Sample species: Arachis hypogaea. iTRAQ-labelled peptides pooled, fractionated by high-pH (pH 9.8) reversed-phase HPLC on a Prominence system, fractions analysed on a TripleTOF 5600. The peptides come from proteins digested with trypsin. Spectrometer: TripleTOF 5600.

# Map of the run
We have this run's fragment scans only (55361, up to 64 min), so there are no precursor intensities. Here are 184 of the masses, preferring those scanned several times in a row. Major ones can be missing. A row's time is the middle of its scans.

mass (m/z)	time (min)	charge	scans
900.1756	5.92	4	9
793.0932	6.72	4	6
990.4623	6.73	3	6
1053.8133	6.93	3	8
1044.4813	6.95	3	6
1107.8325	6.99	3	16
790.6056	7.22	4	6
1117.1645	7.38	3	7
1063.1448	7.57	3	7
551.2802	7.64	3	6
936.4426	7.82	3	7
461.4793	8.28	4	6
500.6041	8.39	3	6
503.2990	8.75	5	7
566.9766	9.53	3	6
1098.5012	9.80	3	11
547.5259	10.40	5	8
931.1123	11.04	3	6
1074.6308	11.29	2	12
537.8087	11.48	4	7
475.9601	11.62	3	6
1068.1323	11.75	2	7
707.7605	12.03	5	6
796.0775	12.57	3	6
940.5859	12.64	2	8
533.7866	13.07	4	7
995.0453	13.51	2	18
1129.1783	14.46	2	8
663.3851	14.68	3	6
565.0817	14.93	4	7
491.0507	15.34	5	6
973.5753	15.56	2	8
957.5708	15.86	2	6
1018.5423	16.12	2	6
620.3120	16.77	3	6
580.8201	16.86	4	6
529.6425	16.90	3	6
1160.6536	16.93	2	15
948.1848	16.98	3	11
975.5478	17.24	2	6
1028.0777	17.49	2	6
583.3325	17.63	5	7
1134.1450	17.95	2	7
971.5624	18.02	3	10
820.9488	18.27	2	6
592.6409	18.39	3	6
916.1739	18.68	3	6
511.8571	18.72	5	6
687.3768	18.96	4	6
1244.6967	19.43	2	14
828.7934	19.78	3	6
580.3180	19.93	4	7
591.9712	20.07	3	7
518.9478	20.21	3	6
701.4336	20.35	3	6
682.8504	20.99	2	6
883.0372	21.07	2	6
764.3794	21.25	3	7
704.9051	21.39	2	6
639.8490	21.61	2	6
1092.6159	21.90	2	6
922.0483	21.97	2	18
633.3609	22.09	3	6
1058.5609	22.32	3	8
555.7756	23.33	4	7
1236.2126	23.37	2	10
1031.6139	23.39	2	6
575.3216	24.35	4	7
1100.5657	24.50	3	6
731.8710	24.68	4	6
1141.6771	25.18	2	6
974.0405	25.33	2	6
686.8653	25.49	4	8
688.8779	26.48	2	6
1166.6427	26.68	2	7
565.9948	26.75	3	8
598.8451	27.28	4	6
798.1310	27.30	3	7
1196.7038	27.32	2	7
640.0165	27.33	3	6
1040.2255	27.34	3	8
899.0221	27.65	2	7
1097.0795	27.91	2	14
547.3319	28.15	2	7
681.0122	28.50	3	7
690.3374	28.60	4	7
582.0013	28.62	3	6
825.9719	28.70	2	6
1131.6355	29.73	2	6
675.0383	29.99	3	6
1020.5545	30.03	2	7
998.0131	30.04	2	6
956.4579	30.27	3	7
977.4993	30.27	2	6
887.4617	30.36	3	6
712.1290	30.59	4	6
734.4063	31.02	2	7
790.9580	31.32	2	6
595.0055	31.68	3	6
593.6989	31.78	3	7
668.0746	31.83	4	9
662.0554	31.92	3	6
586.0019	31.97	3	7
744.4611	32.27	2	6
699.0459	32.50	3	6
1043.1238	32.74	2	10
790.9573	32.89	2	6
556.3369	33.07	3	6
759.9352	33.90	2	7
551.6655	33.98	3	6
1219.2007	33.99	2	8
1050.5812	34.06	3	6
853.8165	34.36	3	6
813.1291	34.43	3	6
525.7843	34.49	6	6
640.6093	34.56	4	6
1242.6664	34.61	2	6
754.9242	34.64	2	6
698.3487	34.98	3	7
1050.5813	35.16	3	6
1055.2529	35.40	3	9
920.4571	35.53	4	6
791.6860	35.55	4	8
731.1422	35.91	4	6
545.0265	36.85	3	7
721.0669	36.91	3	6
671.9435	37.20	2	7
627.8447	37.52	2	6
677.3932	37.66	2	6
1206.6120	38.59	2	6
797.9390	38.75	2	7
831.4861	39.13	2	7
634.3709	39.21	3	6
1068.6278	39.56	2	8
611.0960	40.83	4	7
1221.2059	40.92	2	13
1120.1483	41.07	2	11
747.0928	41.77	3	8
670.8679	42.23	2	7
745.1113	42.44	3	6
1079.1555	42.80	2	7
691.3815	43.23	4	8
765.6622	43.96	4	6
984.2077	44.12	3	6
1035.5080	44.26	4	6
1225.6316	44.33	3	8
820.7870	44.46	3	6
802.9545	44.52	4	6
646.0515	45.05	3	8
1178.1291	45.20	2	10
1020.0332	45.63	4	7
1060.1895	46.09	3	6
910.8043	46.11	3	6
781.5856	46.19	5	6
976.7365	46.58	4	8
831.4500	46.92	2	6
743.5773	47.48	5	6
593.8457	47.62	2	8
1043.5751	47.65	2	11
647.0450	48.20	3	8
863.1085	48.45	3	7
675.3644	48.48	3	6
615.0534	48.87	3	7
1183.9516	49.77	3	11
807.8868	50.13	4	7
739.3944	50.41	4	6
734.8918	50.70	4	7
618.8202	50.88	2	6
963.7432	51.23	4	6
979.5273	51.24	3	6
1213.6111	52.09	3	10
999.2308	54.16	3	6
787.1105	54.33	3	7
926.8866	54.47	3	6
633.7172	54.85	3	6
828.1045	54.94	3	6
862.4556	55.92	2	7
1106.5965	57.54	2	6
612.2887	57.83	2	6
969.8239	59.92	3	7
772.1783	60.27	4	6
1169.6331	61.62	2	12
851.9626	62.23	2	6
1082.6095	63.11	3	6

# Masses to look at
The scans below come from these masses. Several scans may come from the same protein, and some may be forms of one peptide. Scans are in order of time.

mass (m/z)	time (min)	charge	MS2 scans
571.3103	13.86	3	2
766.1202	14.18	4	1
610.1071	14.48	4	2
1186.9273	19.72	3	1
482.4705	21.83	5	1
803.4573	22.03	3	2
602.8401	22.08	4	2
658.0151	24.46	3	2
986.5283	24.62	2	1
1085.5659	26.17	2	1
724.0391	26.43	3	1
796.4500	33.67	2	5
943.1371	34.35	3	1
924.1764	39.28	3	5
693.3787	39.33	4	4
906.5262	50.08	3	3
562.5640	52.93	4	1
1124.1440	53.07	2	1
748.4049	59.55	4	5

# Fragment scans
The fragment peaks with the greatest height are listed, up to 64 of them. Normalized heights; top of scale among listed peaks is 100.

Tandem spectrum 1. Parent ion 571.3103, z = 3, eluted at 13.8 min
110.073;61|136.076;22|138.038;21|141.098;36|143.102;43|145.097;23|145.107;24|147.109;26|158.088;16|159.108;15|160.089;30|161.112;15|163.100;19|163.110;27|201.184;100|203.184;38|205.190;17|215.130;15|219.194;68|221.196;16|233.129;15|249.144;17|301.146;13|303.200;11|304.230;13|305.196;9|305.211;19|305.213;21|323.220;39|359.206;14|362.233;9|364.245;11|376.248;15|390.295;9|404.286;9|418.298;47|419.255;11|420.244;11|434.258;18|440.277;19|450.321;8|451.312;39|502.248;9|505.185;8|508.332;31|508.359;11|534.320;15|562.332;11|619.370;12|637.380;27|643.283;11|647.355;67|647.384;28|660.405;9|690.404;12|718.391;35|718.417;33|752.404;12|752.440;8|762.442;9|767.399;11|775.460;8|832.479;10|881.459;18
Annotation:
- y1 +K(+304.21), 451.31
- y2 +G, 508.33
- y3 +E, 637.38
- y4 +D, 752.40
- y5 +E, 881.46
- b1 +(+304.21)-L, 418.30
- b3 +ND, 647.36
- b4 +A, 718.39
- a1, 390.30
- a3, 619.37
- a4, 690.40
- cleaved tag, 305.21
Proposed sequence: (+304.21)-LNDAIEDEGK(+304.21)
How sure: 99%
Source protein: Damage-control phosphatase ARMT1-like metal-binding domain-containing protein (Ahy_B05g074163, A0A444YYF0)

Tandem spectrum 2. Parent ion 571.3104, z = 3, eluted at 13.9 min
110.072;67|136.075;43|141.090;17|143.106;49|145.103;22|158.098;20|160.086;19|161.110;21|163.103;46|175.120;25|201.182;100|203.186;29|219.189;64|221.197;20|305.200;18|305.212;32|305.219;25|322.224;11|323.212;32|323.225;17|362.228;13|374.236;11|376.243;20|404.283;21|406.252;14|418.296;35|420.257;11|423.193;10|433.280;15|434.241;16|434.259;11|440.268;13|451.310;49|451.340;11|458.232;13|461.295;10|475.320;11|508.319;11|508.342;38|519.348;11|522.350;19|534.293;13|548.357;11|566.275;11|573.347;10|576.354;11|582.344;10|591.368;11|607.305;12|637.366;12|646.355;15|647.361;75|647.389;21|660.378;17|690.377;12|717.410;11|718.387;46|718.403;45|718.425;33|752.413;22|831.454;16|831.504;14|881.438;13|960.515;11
The same precursor as scan 1 and at about the same time. The peaks in common include scan 1's b1, b3, b4, y1, y2 and y4.
Annotation:
- y1 +K(+304.21), 451.31
- y2 +G, 508.34
- y4 +DE, 752.41
- y5 +E, 881.44
- b1 +(+304.21)-L, 418.30
- b3 +ND, 647.36
- b4 +A, 718.40
- b5 +I, 831.50
- b6 +E, 960.52
- cleaved tag, 305.21
Proposed sequence: (+304.21)-LNDAIEDEGK(+304.21)
How sure: 99%
Source protein: Damage-control phosphatase ARMT1-like metal-binding domain-containing protein (Ahy_B05g074163, A0A444YYF0)

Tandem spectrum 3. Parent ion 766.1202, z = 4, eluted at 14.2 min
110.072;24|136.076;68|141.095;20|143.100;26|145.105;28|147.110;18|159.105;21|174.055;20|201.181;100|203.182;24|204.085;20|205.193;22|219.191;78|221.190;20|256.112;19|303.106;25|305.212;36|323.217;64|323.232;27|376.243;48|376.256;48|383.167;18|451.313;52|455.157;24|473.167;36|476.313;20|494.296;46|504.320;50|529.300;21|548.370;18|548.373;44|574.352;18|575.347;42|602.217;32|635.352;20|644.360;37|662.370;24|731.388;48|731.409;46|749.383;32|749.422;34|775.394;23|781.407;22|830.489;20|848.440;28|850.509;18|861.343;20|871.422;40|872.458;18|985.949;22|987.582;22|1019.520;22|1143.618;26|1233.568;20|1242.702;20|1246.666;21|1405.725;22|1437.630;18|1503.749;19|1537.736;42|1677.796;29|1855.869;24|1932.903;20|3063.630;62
Annotation:
- y1 +K(+304.21), 451.31
- y2 +P, 548.37
- y10, 1537.74
- y12^2 +GF, 871.42
- y14^2 +ND, 985.95
- b1 +(+304.21)-A, 376.26
- b3 +QA, 575.35
- b4 +S, 662.37
- b5 +S, 749.42
- b15, 1855.87
- b4-H2O, 644.36
- b5-H2O, 731.41
- a2, 476.31
- cleaved tag, 305.21
Proposed sequence: (+304.21)-AQASSVENNDGFAEMREEDEPK(+304.21)
How sure: 90%
Source protein: Protein kinase domain-containing protein (Ahy_B09g097333, A0A444XPC4)

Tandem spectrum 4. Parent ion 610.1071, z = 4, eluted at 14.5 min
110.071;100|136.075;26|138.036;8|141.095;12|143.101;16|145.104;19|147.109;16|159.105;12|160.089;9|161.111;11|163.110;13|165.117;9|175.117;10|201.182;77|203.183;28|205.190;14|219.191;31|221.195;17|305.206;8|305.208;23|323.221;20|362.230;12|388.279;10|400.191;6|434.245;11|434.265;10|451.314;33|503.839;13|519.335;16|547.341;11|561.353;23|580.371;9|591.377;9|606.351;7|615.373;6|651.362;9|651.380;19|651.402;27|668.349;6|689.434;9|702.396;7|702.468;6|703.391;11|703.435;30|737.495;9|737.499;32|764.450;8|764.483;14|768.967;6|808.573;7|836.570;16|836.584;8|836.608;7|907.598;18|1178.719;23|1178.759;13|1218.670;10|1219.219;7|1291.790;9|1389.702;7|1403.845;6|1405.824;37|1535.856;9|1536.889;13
Annotation:
- y1 +K(+304.21), 451.31
- y2 +E, 580.37
- y3 +A, 651.40
- y4 +I, 764.48
- b1 +(+304.21)-K(+304.21), 737.50
- b2 +V, 836.58
- b4^2 +AV, 503.84
- b5^2 +N(+0.98), 561.35
- b6 +G, 1178.72
- b8^2 +IN, 703.44
- b9 +M, 1536.89
- b9^2, 768.97
- a2, 808.57
- prec^2, 1219.22
- immonium H, 110.07
Proposed sequence: (+304.21)-K(+304.21)VAVN(+0.98)GINMHIAEK(+304.21)
How sure: 98%
Source protein: soluble epoxide hydrolase (Ahy_B06g080999, A0A444YJW9)

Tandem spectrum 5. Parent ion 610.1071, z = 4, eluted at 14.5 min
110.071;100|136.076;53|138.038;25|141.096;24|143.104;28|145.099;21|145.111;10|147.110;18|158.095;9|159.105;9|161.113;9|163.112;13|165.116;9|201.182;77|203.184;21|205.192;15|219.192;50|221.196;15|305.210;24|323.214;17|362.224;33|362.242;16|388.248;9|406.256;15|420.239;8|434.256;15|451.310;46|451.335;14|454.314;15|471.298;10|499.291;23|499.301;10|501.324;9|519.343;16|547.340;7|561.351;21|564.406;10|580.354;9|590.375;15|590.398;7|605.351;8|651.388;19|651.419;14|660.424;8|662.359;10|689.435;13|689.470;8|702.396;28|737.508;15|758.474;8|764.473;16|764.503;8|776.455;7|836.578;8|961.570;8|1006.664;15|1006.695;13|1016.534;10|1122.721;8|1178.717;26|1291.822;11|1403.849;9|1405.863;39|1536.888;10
Same precursor as scan 4 and at about the same time. Shared peaks include that scan's b1, b2, b5^2, b6, b9, y1, y3 and y4.
Annotation:
- y1 +K(+304.21), 451.31
- y2 +E, 580.35
- y3 +A, 651.39
- y4 +I, 764.47
- b1 +(+304.21)-K(+304.21), 737.51
- b2 +V, 836.58
- b3^2 +A, 454.31
- b4 +V, 1006.70
- b5^2 +N(+0.98), 561.35
- b6 +G, 1178.72
- b7 +I, 1291.82
- b8 +N, 1405.86
- b9 +M, 1536.89
- immonium H, 110.07
- cleaved tag, 305.21
Proposed sequence: (+304.21)-K(+304.21)VAVN(+0.98)GINMHIAEK(+304.21)
How sure: 98%
Source protein: soluble epoxide hydrolase (Ahy_B06g080999, A0A444YJW9)

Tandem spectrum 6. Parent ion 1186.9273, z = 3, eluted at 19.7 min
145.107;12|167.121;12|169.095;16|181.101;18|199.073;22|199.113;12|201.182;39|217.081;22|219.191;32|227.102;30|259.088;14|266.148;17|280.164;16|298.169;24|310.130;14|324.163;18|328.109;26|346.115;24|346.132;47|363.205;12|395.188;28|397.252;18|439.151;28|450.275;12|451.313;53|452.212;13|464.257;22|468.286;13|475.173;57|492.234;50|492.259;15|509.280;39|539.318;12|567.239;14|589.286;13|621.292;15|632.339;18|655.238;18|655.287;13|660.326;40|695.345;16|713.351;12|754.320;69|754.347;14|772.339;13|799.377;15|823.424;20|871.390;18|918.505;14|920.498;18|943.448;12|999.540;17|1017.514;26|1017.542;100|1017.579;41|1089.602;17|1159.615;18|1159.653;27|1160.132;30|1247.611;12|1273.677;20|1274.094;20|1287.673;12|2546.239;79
Annotation:
- y1 +K(+304.21), 451.31
- y5, 920.50
- y6 +P, 1017.54
- y6^2, 509.28
- y21, 2546.24
- b2 +(+42.01)-SS, 217.08
- b4 +EE, 475.17
- b7 +PTV, 772.34
- b8 +V, 871.39
- y6-H2O, 999.54
- b2-H2O, 199.07
- b3-H2O, 328.11
- b7-H2O, 754.32
- int. APP, 266.15
- int. PAPE, 395.19
- int. EPPQ, 452.21
- int. PTVVAA, 539.32
- int. PPQED, 567.24
Proposed sequence: (+42.01)-SSEEPTVVAAPPAPEPAPEPTTNTEPPQEDK(+304.21)
How sure: 90%
Source protein: H15 domain-containing protein (Ahy_B03g068296, A0A445A9E9)

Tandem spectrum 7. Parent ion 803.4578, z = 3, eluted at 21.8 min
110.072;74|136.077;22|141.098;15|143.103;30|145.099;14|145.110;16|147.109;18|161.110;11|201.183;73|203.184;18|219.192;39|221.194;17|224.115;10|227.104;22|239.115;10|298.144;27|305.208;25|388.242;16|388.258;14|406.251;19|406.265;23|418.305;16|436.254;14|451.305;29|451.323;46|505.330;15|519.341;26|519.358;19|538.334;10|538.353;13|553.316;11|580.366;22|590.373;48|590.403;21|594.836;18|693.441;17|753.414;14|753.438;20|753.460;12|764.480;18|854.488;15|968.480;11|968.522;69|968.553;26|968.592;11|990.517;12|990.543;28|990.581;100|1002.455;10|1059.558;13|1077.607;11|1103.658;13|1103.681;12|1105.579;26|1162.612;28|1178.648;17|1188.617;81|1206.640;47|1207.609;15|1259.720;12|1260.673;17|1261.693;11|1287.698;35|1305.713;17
Annotation:
- y1 +K(+304.21), 451.32
- y2 +E, 580.37
- y3 +L, 693.44
- y4 +A, 764.48
- y6 +PE, 990.58
- y7 +L, 1103.66
- b1 +(+304.21)-T, 406.27
- b2 +I, 519.34
- b3 +A, 590.37
- b4 +Y, 753.44
- b5 +T, 854.49
- b6 +N, 968.52
- b7 +H, 1105.58
- b8 +T, 1206.64
- b9 +V, 1305.71
- b8-H2O, 1188.62
- b9-H2O, 1287.70
- a8, 1178.65
- int. PE, 227.10
- immonium H, 110.07
- immonium Y, 136.08
Proposed sequence: (+304.21)-TIAYTNHTVLPEALEK(+304.21)
How sure: 99%
Source protein: Alpha-1,4 glucan phosphorylase (Ahy_B01g051884, A0A445AN05)

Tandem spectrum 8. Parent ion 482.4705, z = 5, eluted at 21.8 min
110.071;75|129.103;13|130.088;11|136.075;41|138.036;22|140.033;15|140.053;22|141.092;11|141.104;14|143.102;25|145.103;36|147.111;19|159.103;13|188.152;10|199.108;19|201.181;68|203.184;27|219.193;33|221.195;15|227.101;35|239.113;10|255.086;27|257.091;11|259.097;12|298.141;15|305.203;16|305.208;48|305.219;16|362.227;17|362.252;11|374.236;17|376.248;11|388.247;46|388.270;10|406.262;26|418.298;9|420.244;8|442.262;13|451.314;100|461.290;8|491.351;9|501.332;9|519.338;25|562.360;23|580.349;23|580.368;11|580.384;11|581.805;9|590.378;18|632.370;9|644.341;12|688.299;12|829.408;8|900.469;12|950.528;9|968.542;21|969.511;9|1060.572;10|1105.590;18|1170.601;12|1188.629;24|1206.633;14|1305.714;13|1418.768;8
The same neutral mass as scan 7, in a different charge state and at about the same time. Shared peaks include scan 7's b2, b3, b6, b7, b8, b9, y1 and y2.
Annotation:
- y1 +K(+304.21), 451.31
- y2 +E, 580.37
- b1 +(+304.21)-T, 406.26
- b2 +I, 519.34
- b3 +A, 590.38
- b6 +YTN, 968.54
- b7 +H, 1105.59
- b8 +T, 1206.63
- b9 +V, 1305.71
- b10 +L, 1418.77
- y2-H2O, 562.36
- y4-NH3^2, 374.24
- b2-H2O, 501.33
- b6-H2O, 950.53
- b8-H2O, 1188.63
- b9-H2O^2, 644.34
- a2, 491.35
- int. PEA, 298.14
- immonium H, 110.07
- immonium Y, 136.08
Proposed sequence: (+304.21)-TIAYTNHTVLPEALEK(+304.21)
How sure: 99%
Source protein: Alpha-1,4 glucan phosphorylase (Ahy_B01g051884, A0A445AN05)

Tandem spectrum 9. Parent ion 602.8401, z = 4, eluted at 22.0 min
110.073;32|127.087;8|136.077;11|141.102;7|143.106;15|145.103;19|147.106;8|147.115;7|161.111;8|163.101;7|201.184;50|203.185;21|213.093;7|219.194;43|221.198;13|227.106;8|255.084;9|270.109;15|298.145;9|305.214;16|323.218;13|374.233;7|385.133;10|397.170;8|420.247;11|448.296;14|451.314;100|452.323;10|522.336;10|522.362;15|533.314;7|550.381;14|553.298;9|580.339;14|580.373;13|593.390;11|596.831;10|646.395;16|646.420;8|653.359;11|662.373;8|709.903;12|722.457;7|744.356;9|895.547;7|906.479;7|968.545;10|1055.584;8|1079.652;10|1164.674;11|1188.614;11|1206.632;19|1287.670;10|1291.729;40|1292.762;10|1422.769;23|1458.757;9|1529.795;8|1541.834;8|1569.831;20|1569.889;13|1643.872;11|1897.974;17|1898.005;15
Same neutral mass as scan 8, at another charge and at about the same time. The peaks in common include that scan's b6, b8 and y1.
Annotation:
- y1 +K(+304.21), 451.31
- b6, 968.55
- b7^2 +H, 553.30
- b8 +T, 1206.63
- b9^2 +V, 653.36
- b10^2 +L, 709.90
- y4-NH3^2, 374.23
- b8-H2O, 1188.61
- b14-NH3^2, 906.48
- immonium H, 110.07
- immonium Y, 136.08
- cleaved tag, 305.21
Proposed sequence: (+304.21)-TIAYTNHTVLPEALEK(+304.21)
How sure: 90%
Source protein: Alpha-1,4 glucan phosphorylase (Ahy_B01g051884, A0A445AN05)

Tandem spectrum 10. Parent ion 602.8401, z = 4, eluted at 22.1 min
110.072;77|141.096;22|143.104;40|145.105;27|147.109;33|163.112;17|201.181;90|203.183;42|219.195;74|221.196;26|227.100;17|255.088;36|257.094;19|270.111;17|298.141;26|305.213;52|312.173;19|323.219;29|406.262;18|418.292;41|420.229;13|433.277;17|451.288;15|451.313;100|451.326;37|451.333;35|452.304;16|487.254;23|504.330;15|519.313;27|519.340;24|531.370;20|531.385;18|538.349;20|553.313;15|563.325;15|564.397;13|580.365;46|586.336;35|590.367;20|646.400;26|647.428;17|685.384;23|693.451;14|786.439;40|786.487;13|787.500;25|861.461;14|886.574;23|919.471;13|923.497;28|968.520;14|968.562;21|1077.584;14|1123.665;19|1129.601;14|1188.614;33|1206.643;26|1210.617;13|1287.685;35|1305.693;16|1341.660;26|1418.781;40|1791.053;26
Same neutral mass as scan 8, at another charge and at about the same time. Shared peaks include scan 8's b1, b2, b3, b8, b9, b10, y1 and y2.
Annotation:
- y1 +K(+304.21), 451.31
- y2 +E, 580.37
- y3 +L, 693.45
- b1 +(+304.21)-T, 406.26
- b2 +I, 519.34
- b3 +A, 590.37
- b6 +YTN, 968.52
- b8 +HT, 1206.64
- b9 +V, 1305.69
- b10 +L, 1418.78
- y2-NH3, 563.33
- b8-H2O, 1188.61
- b9-H2O, 1287.69
- immonium H, 110.07
Proposed sequence: (+304.21)-TIAYTNHTVLPEALEK(+304.21)
How sure: 99%
Source protein: Alpha-1,4 glucan phosphorylase (Ahy_B01g051884, A0A445AN05)

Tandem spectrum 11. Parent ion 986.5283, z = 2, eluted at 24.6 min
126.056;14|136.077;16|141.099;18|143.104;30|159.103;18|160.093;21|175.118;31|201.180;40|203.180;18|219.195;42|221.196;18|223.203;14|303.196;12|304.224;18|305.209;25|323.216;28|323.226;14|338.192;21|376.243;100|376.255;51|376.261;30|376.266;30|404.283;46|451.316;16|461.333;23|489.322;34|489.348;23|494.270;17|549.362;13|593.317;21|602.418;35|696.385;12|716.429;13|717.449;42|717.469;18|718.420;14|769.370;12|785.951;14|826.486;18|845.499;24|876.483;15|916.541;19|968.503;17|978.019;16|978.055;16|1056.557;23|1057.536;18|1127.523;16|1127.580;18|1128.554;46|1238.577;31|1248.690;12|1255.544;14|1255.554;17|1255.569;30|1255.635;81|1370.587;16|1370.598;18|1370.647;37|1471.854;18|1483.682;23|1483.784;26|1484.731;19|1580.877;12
Annotation:
- y1 +R, 175.12
- y4 +GVY, 494.27
- y12, 1370.65
- b1 +(+304.21)-A, 376.26
- b3 +IL, 602.42
- b4 +D, 717.45
- b5 +Q, 845.50
- b6 +A, 916.54
- y11-NH3, 1238.58
- a2, 461.33
- prec-NH3^2, 978.02
- immonium Y, 136.08
Proposed sequence: (+304.21)-AILDQAGYNEVGVYR
How sure: 99%
Source protein: Quinolinate synthase, chloroplastic (Ahy_A01g002278, A0A445EQT2)

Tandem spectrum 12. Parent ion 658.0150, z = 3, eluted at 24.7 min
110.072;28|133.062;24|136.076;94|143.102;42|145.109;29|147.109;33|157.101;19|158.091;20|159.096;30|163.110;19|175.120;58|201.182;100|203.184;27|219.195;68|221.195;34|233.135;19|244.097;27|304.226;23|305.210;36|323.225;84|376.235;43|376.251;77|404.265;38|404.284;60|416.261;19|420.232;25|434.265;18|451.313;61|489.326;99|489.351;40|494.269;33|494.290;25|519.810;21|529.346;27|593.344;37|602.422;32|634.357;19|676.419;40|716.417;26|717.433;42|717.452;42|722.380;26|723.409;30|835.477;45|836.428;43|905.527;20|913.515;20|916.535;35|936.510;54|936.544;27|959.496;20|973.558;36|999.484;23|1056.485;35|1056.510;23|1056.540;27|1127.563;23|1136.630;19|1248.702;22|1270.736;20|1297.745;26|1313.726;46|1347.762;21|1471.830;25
Same neutral mass as scan 11, in a different charge state and at about the same time. Recurring here: that scan's b1, b3, b4, b6, y1 and y4.
Annotation:
- y1 +R, 175.12
- y4 +GVY, 494.27
- y5 +V, 593.34
- y6 +E, 722.38
- y7 +N, 836.43
- y8 +Y, 999.48
- y9 +G, 1056.51
- y10 +A, 1127.56
- b1 +(+304.21)-A, 376.25
- b2 +I, 489.33
- b3 +L, 602.42
- b4 +D, 717.45
- b6 +QA, 916.54
- b7 +G, 973.56
- b8 +Y, 1136.63
- y1-NH3, 158.09
- y3-NH3, 420.23
- immonium Y, 136.08
Proposed sequence: (+304.21)-AILDQAGYNEVGVYR
How sure: 99%
Source protein: Quinolinate synthase, chloroplastic (Ahy_A01g002278, A0A445EQT2)

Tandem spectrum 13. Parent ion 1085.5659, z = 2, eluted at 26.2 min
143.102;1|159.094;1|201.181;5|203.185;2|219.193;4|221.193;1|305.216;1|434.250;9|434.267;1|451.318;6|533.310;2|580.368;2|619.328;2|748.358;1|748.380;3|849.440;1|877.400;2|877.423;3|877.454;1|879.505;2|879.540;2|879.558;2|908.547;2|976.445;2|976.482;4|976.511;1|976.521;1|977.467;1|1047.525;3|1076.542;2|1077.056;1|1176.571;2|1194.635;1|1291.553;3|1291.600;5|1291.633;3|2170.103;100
Annotation:
- y1 +K(+304.21), 451.32
- y2 +E, 580.37
- y4 +WL, 879.54
- y7 +AED, 1194.64
- b1 +(+304.21)-E, 434.25
- b3 +GQ, 619.33
- b4 +E, 748.38
- b5 +E, 877.42
- b6 +V, 976.48
- b7 +A, 1047.53
- b8 +E, 1176.57
- b9 +D, 1291.60
- prec-H2O^2, 1076.54
- prec-NH3^2, 1077.06
- immonium W, 159.09
- cleaved tag, 305.22
Proposed sequence: (+304.21)-EGQEEVAEDWLEK(+304.21)
How sure: 99%
Source protein: Alpha-1,4 glucan phosphorylase (Ahy_B01g051884, A0A445AN05)

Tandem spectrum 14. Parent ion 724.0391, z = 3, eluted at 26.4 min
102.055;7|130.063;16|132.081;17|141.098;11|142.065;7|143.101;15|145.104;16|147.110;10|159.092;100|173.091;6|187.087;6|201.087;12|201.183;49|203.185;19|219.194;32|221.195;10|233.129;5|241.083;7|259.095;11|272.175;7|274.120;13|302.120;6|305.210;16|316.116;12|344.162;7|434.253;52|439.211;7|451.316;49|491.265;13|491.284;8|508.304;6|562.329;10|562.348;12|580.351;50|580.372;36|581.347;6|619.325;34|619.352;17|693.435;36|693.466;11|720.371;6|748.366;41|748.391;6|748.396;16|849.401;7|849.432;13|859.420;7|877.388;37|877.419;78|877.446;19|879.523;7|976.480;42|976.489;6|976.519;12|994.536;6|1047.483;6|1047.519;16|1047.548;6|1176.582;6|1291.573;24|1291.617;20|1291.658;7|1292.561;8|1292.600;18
The same neutral mass as scan 13, in a different charge state and at about the same time. Shared peaks include that scan's b4, b5, b6, b7, b8, b9, y1 and y4.
Annotation:
- y1 +K(+304.21), 451.32
- y2 +E, 580.35
- y3 +L, 693.44
- y4 +W, 879.52
- y5 +D, 994.54
- b1 +(+304.21)-E, 434.25
- b2 +G, 491.28
- b3 +Q, 619.33
- b4 +E, 748.37
- b5 +E, 877.42
- b6 +V, 976.49
- b7 +A, 1047.52
- b8 +E, 1176.58
- b9 +D, 1291.62
- y2-H2O, 562.35
- b5-H2O, 859.42
- int. AE-CO, 173.09
- int. AE, 201.09
- immonium E, 102.06
- immonium W, 159.09
- cleaved tag, 305.21
Proposed sequence: (+304.21)-EGQEEVAEDWLEK(+304.21)
How sure: 99%
Source protein: Alpha-1,4 glucan phosphorylase (Ahy_B01g051884, A0A445AN05)

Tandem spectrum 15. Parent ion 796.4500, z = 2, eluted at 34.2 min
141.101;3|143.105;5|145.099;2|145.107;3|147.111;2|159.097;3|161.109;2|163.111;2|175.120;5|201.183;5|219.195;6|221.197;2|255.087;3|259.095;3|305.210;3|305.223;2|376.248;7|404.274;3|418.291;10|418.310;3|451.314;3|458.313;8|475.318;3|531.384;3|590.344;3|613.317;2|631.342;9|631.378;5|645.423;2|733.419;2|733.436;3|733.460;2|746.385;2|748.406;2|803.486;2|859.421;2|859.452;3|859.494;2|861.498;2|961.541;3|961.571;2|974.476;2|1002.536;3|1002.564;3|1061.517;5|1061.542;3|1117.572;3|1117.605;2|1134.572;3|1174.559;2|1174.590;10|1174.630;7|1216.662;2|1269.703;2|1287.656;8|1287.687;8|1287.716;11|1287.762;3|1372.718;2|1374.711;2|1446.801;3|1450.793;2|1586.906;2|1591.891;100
Annotation:
- y1 +R, 175.12
- y4 +LGL, 458.31
- y10, 1002.56
- y11 +D, 1117.57
- y12 +V, 1216.66
- b1 +(+304.21)-A, 376.25
- b2 +V, 475.32
- b3 +D, 590.34
- b5 +SA, 748.41
- b6 +L, 861.50
- b9 +ASD, 1134.57
- prec, 1591.89
Proposed sequence: (+304.21)-AVDSALASDLGLR
How sure: 90%
Alternatives: (+304.21)-ILSDIDSQAGLR, probability 5%
Different peptides fit this precursor.
Source protein: D-isomer specific 2-hydroxyacid dehydrogenase NAD-binding domain-containing protein (Ahy_A04g018105, A0A445DCW1)

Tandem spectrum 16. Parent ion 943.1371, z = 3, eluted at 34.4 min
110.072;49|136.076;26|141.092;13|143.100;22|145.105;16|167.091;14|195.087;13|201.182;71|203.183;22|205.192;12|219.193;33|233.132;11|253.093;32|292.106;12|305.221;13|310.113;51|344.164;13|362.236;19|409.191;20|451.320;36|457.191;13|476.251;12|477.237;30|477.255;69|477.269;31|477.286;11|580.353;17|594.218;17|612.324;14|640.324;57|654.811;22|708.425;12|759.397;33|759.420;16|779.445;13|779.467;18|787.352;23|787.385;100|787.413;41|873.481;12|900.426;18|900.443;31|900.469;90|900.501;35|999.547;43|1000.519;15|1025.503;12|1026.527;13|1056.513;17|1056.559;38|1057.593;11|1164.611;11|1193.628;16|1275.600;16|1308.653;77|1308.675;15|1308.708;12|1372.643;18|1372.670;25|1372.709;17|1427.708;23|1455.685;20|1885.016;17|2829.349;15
Annotation:
- y1 +K(+304.21), 451.32
- y2 +E, 580.35
- y3 +Q, 708.43
- y4 +A, 779.47
- y8, 1275.60
- y9 +P, 1372.67
- b1 +(+304.21)-G, 362.24
- b2 +D, 477.26
- b3 +Y, 640.32
- b4 +F, 787.39
- b5 +L, 900.47
- b6 +V, 999.55
- b7 +G, 1056.56
- b8 +H, 1193.63
- b9 +D, 1308.65
- a3, 612.32
- a4, 759.40
- int. GH, 195.09
- int. HD, 253.09
- int. GHD, 310.11
- immonium H, 110.07
- immonium Y, 136.08
Proposed sequence: (+304.21)-GDYFLVGHDFPSYMDAQEK(+304.21)
How sure: 99%
Source protein: Alpha-1,4 glucan phosphorylase (Ahy_B01g051884, A0A445AN05)

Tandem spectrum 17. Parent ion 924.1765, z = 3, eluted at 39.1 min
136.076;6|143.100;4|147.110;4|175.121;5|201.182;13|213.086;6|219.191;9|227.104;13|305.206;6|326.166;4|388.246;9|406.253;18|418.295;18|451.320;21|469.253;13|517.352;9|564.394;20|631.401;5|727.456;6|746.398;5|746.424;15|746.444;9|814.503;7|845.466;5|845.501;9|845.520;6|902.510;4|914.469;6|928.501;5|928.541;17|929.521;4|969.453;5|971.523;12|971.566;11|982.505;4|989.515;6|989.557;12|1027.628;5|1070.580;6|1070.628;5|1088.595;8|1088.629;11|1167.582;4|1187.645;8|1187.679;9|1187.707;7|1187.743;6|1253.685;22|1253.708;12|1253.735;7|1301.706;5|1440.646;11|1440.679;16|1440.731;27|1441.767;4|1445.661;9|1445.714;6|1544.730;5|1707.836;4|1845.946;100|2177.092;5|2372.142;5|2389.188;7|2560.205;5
Annotation:
- y1 +K(+304.21), 451.32
- y2 +L, 564.39
- y3 +Y, 727.46
- y4 +S, 814.50
- y5 +N, 928.54
- y6 +V, 1027.63
- y8 +PE, 1253.71
- b1 +(+304.21)-L, 418.30
- b3 +VN, 631.40
- b4 +D, 746.44
- b5 +V, 845.50
- b6 +G, 902.51
- b7 +S, 989.56
- b8 +V, 1088.63
- b9 +V, 1187.71
- b8-H2O, 1070.63
- immonium Y, 136.08
Proposed sequence: (+304.21)-LVNDVGSVVNTDPEVNSYLK(+304.21)
How sure: 99%
Source protein: Alpha-1,4 glucan phosphorylase (Ahy_B01g051884, A0A445AN05)

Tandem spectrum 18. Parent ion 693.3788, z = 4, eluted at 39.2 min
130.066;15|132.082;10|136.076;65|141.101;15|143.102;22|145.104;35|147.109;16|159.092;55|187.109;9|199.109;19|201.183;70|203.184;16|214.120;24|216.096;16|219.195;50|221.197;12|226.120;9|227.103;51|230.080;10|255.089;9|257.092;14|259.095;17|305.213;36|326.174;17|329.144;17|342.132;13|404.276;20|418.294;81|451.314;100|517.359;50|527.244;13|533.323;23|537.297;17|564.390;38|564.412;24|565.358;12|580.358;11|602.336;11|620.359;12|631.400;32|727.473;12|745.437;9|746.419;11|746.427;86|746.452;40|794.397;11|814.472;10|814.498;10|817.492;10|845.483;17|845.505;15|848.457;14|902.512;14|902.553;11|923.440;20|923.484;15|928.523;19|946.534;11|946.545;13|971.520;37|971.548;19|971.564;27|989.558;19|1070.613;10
The same neutral mass as scan 17, at another charge and at about the same time. The peaks in common include that scan's b3, b4, b5, b6, b7, y1, y4 and y5.
Annotation:
- y1 +K(+304.21), 451.31
- y2 +L, 564.41
- y3 +Y, 727.47
- y4 +S, 814.50
- y5 +N, 928.52
- b1 +(+304.21)-L, 418.29
- b2 +V, 517.36
- b3 +N, 631.40
- b4 +D, 746.43
- b5 +V, 845.51
- b6 +G, 902.51
- b7 +S, 989.56
- b7-H2O, 971.55
- b8-H2O, 1070.61
- int. VND, 329.14
- int. PEVNS, 527.24
- immonium Y, 136.08
Proposed sequence: (+304.21)-LVNDVGSVVNTDPEVNSYLK(+304.21)
How sure: 99%
Source protein: Alpha-1,4 glucan phosphorylase (Ahy_B01g051884, A0A445AN05)

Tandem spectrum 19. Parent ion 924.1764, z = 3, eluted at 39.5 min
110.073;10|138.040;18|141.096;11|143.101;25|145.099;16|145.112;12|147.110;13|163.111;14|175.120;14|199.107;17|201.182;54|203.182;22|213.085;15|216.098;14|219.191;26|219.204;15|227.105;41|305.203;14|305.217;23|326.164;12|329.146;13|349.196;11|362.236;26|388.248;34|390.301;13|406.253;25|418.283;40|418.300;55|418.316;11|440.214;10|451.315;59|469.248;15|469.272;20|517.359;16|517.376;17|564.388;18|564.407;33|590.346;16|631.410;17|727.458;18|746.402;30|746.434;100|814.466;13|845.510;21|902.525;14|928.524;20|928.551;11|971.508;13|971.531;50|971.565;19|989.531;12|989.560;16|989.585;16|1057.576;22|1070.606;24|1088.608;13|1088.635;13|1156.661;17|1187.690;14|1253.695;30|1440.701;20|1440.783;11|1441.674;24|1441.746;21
Same precursor as scan 17 and at about the same time. The peaks in common include that scan's b7, b8, b9, y1, y2, y3, y5 and y8.
Annotation:
- y1 +K(+304.21), 451.32
- y2 +L, 564.41
- y3 +Y, 727.46
- y5 +NS, 928.55
- y7 +EV, 1156.66
- y8 +P, 1253.70
- b1 +(+304.21)-L, 418.30
- b2 +V, 517.36
- b3 +N, 631.41
- b4 +D, 746.43
- b5 +V, 845.51
- b6 +G, 902.53
- b7 +S, 989.56
- b8 +V, 1088.64
- b9 +V, 1187.69
- b7-H2O, 971.53
- b8-H2O, 1070.61
- a1, 390.30
- int. VND, 329.15
- int. PEVN, 440.21
Proposed sequence: (+304.21)-LVNDVGSVVNTDPEVNSYLK(+304.21)
How sure: 99%
Source protein: Alpha-1,4 glucan phosphorylase (Ahy_B01g051884, A0A445AN05)

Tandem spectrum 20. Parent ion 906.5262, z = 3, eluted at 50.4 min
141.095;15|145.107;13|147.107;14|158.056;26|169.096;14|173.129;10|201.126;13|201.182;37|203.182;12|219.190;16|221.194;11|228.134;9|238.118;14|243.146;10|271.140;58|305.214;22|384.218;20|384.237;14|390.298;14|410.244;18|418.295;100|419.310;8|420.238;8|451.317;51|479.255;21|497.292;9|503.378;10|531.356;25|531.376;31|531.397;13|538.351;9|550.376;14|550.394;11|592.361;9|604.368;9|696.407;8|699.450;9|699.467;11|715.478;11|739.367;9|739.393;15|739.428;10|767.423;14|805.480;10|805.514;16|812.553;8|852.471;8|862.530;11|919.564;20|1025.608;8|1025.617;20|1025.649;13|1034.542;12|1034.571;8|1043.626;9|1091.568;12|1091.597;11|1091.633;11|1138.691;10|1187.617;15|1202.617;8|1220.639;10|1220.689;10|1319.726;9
Annotation:
- y1 +K(+304.21), 451.32
- y8^2, 805.51
- y10^2 +LD, 919.56
- b1 +(+304.21)-D, 420.24
- b4 +FSI, 767.42
- a4, 739.43
- cleaved tag, 305.21
Proposed sequence: (+304.21)-DFSIILDK(+304.21)LTHLYVK(+304.21)
How sure: 85%
Source protein: DYW domain-containing protein (Ahy_A04g018562, A0A445DDZ6)

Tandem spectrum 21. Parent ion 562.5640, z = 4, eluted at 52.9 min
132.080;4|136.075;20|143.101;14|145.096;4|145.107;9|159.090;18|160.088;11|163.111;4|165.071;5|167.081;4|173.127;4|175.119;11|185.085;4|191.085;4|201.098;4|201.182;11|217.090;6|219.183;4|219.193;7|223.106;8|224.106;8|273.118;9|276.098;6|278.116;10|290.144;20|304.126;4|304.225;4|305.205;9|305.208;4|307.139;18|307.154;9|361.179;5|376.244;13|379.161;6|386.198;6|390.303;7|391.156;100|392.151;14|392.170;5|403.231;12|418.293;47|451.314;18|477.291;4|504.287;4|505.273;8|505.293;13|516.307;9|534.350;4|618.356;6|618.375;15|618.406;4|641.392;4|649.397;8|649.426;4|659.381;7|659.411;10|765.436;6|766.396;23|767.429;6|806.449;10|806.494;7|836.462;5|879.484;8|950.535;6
Annotation:
- y1 +K(+304.21), 451.31
- y3 +PT, 649.43
- b1 +(+304.21)-A, 376.24
- b2 +E, 505.29
- b3 +L, 618.38
- b4 +F, 765.44
- b6 +AN, 950.54
- y2-H2O, 534.35
- y11-H2O^2, 806.45
- a2, 477.29
- immonium Y, 136.08
- immonium W, 159.09
Proposed sequence: (+304.21)-AELFANYVSIWPTK(+304.21)
How sure: 98%
Source protein: Alpha-1,4 glucan phosphorylase (Ahy_B01g051884, A0A445AN05)

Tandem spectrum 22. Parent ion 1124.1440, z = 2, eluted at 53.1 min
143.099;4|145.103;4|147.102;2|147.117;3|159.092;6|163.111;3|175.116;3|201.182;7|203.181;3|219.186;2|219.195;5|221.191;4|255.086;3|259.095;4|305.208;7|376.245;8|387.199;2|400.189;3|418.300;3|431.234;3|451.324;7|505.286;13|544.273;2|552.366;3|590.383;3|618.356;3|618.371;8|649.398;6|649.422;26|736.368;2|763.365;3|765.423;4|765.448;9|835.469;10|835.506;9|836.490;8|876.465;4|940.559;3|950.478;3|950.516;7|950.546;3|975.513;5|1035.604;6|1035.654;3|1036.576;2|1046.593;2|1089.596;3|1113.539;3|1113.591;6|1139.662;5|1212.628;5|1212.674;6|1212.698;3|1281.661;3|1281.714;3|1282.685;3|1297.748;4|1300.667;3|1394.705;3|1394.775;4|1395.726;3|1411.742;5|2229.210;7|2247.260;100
The same neutral mass as scan 21, at another charge and at about the same time. Recurring here: scan 21's b1, b2, b3, b4, b6, y1 and y3.
Annotation:
- y1 +K(+304.21), 451.32
- y2 +T, 552.37
- y3 +P, 649.42
- y4 +W, 835.51
- y6 +SI, 1035.60
- y8 +YV, 1297.75
- b1 +(+304.21)-A, 376.25
- b2 +E, 505.29
- b3 +L, 618.37
- b4 +F, 765.45
- b5 +A, 836.49
- b6 +N, 950.52
- b7 +Y, 1113.59
- b8 +V, 1212.67
- b9-H2O, 1281.66
- b9-NH3, 1282.69
- b10-H2O, 1394.78
- b10-NH3, 1395.73
- a3, 590.38
- prec, 2247.26
- immonium W, 159.09
Proposed sequence: (+304.21)-AELFANYVSIWPTK(+304.21)
How sure: 99%
Source protein: Alpha-1,4 glucan phosphorylase (Ahy_B01g051884, A0A445AN05)

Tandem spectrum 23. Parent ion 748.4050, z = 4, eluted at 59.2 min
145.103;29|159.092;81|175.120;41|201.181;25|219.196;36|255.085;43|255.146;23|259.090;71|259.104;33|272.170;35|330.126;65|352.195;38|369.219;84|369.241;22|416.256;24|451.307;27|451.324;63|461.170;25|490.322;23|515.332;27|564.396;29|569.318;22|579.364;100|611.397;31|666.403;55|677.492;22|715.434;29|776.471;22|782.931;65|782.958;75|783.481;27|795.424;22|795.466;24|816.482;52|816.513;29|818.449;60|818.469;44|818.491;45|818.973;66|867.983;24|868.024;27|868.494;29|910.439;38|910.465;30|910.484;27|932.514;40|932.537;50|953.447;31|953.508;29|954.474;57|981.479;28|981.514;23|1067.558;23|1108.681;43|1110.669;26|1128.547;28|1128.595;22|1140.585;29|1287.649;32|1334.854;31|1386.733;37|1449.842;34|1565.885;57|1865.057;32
Annotation:
- y1 +R, 175.12
- y4 +AAV, 416.26
- y5 +V, 515.33
- y7 +SI, 715.43
- y8 +T, 816.48
- b7, 1140.59
- b8 +F, 1287.65
- b9 +V, 1386.73
- y6-NH3, 611.40
- y19-NH3^2, 981.51
Proposed sequence: (+304.21)-NIDDHLQFVLGTESGMITSIVAAVR
How sure: 90%
Source protein: Quinolinate synthase, chloroplastic (Ahy_A01g002278, A0A445EQT2)

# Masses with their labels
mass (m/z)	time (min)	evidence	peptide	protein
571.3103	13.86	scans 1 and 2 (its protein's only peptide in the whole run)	(+304.21)-LNDAIEDEGK(+304.21)	Damage-control phosphatase ARMT1-like metal-binding domain-containing protein (A0A444YYF0) (rests on one peptide)
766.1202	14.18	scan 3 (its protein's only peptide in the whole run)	(+304.21)-AQASSVENNDGFAEMREEDEPK(+304.21)	Protein kinase domain-containing protein (A0A444XPC4) (rests on one peptide)
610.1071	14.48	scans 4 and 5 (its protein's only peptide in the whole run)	(+304.21)-K(+304.21)VAVN(+0.98)GINMHIAEK(+304.21)	soluble epoxide hydrolase (A0A444YJW9) (rests on one peptide)
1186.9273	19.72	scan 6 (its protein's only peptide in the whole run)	(+42.01)-SSEEPTVVAAPPAPEPAPEPTTNTEPPQEDK(+304.21)	H15 domain-containing protein (A0A445A9E9) (rests on one peptide)
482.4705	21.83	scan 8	(+304.21)-TIAYTNHTVLPEALEK(+304.21)	Alpha-1,4 glucan phosphorylase (A0A445AN05)
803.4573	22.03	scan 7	(+304.21)-TIAYTNHTVLPEALEK(+304.21)	Alpha-1,4 glucan phosphorylase (A0A445AN05)
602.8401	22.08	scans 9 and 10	(+304.21)-TIAYTNHTVLPEALEK(+304.21)	Alpha-1,4 glucan phosphorylase (A0A445AN05)
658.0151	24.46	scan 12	(+304.21)-AILDQAGYNEVGVYR	Quinolinate synthase, chloroplastic (A0A445EQT2)
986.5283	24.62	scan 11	(+304.21)-AILDQAGYNEVGVYR	Quinolinate synthase, chloroplastic (A0A445EQT2)
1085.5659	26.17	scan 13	(+304.21)-EGQEEVAEDWLEK(+304.21)	Alpha-1,4 glucan phosphorylase (A0A445AN05)
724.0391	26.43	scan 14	(+304.21)-EGQEEVAEDWLEK(+304.21)	Alpha-1,4 glucan phosphorylase (A0A445AN05)
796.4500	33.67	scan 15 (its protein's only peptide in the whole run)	(+304.21)-AVDSALASDLGLR	D-isomer specific 2-hydroxyacid dehydrogenase NAD-binding domain-containing protein (A0A445DCW1) (rests on one peptide)
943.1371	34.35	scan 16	(+304.21)-GDYFLVGHDFPSYMDAQEK(+304.21)	Alpha-1,4 glucan phosphorylase (A0A445AN05)
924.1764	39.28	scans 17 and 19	(+304.21)-LVNDVGSVVNTDPEVNSYLK(+304.21)	Alpha-1,4 glucan phosphorylase (A0A445AN05)
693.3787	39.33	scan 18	(+304.21)-LVNDVGSVVNTDPEVNSYLK(+304.21)	Alpha-1,4 glucan phosphorylase (A0A445AN05)
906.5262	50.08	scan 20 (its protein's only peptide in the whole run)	(+304.21)-DFSIILDK(+304.21)LTHLYVK(+304.21)	DYW domain-containing protein (A0A445DDZ6) (rests on one peptide)
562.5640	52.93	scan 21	(+304.21)-AELFANYVSIWPTK(+304.21)	Alpha-1,4 glucan phosphorylase (A0A445AN05)
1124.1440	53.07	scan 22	(+304.21)-AELFANYVSIWPTK(+304.21)	Alpha-1,4 glucan phosphorylase (A0A445AN05)
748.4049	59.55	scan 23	(+304.21)-NIDDHLQFVLGTESGMITSIVAAVR	Quinolinate synthase, chloroplastic (A0A445EQT2)

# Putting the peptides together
- Scans 7, 8, 9, 10, 13, 14, 16, 17, 18, 19, 21 and 22: 5 peptides of Alpha-1,4 glucan phosphorylase (Ahy_B01g051884, A0A445AN05). These scans cover residues 185-197, 382-397, 477-490, 638-657 and 785-803 of its 850 residues.
- Scans 11, 12 and 23: 2 peptides of Quinolinate synthase, chloroplastic (Ahy_A01g002278, A0A445EQT2). These scans cover residues 331-345 and 546-570 of its 721 residues.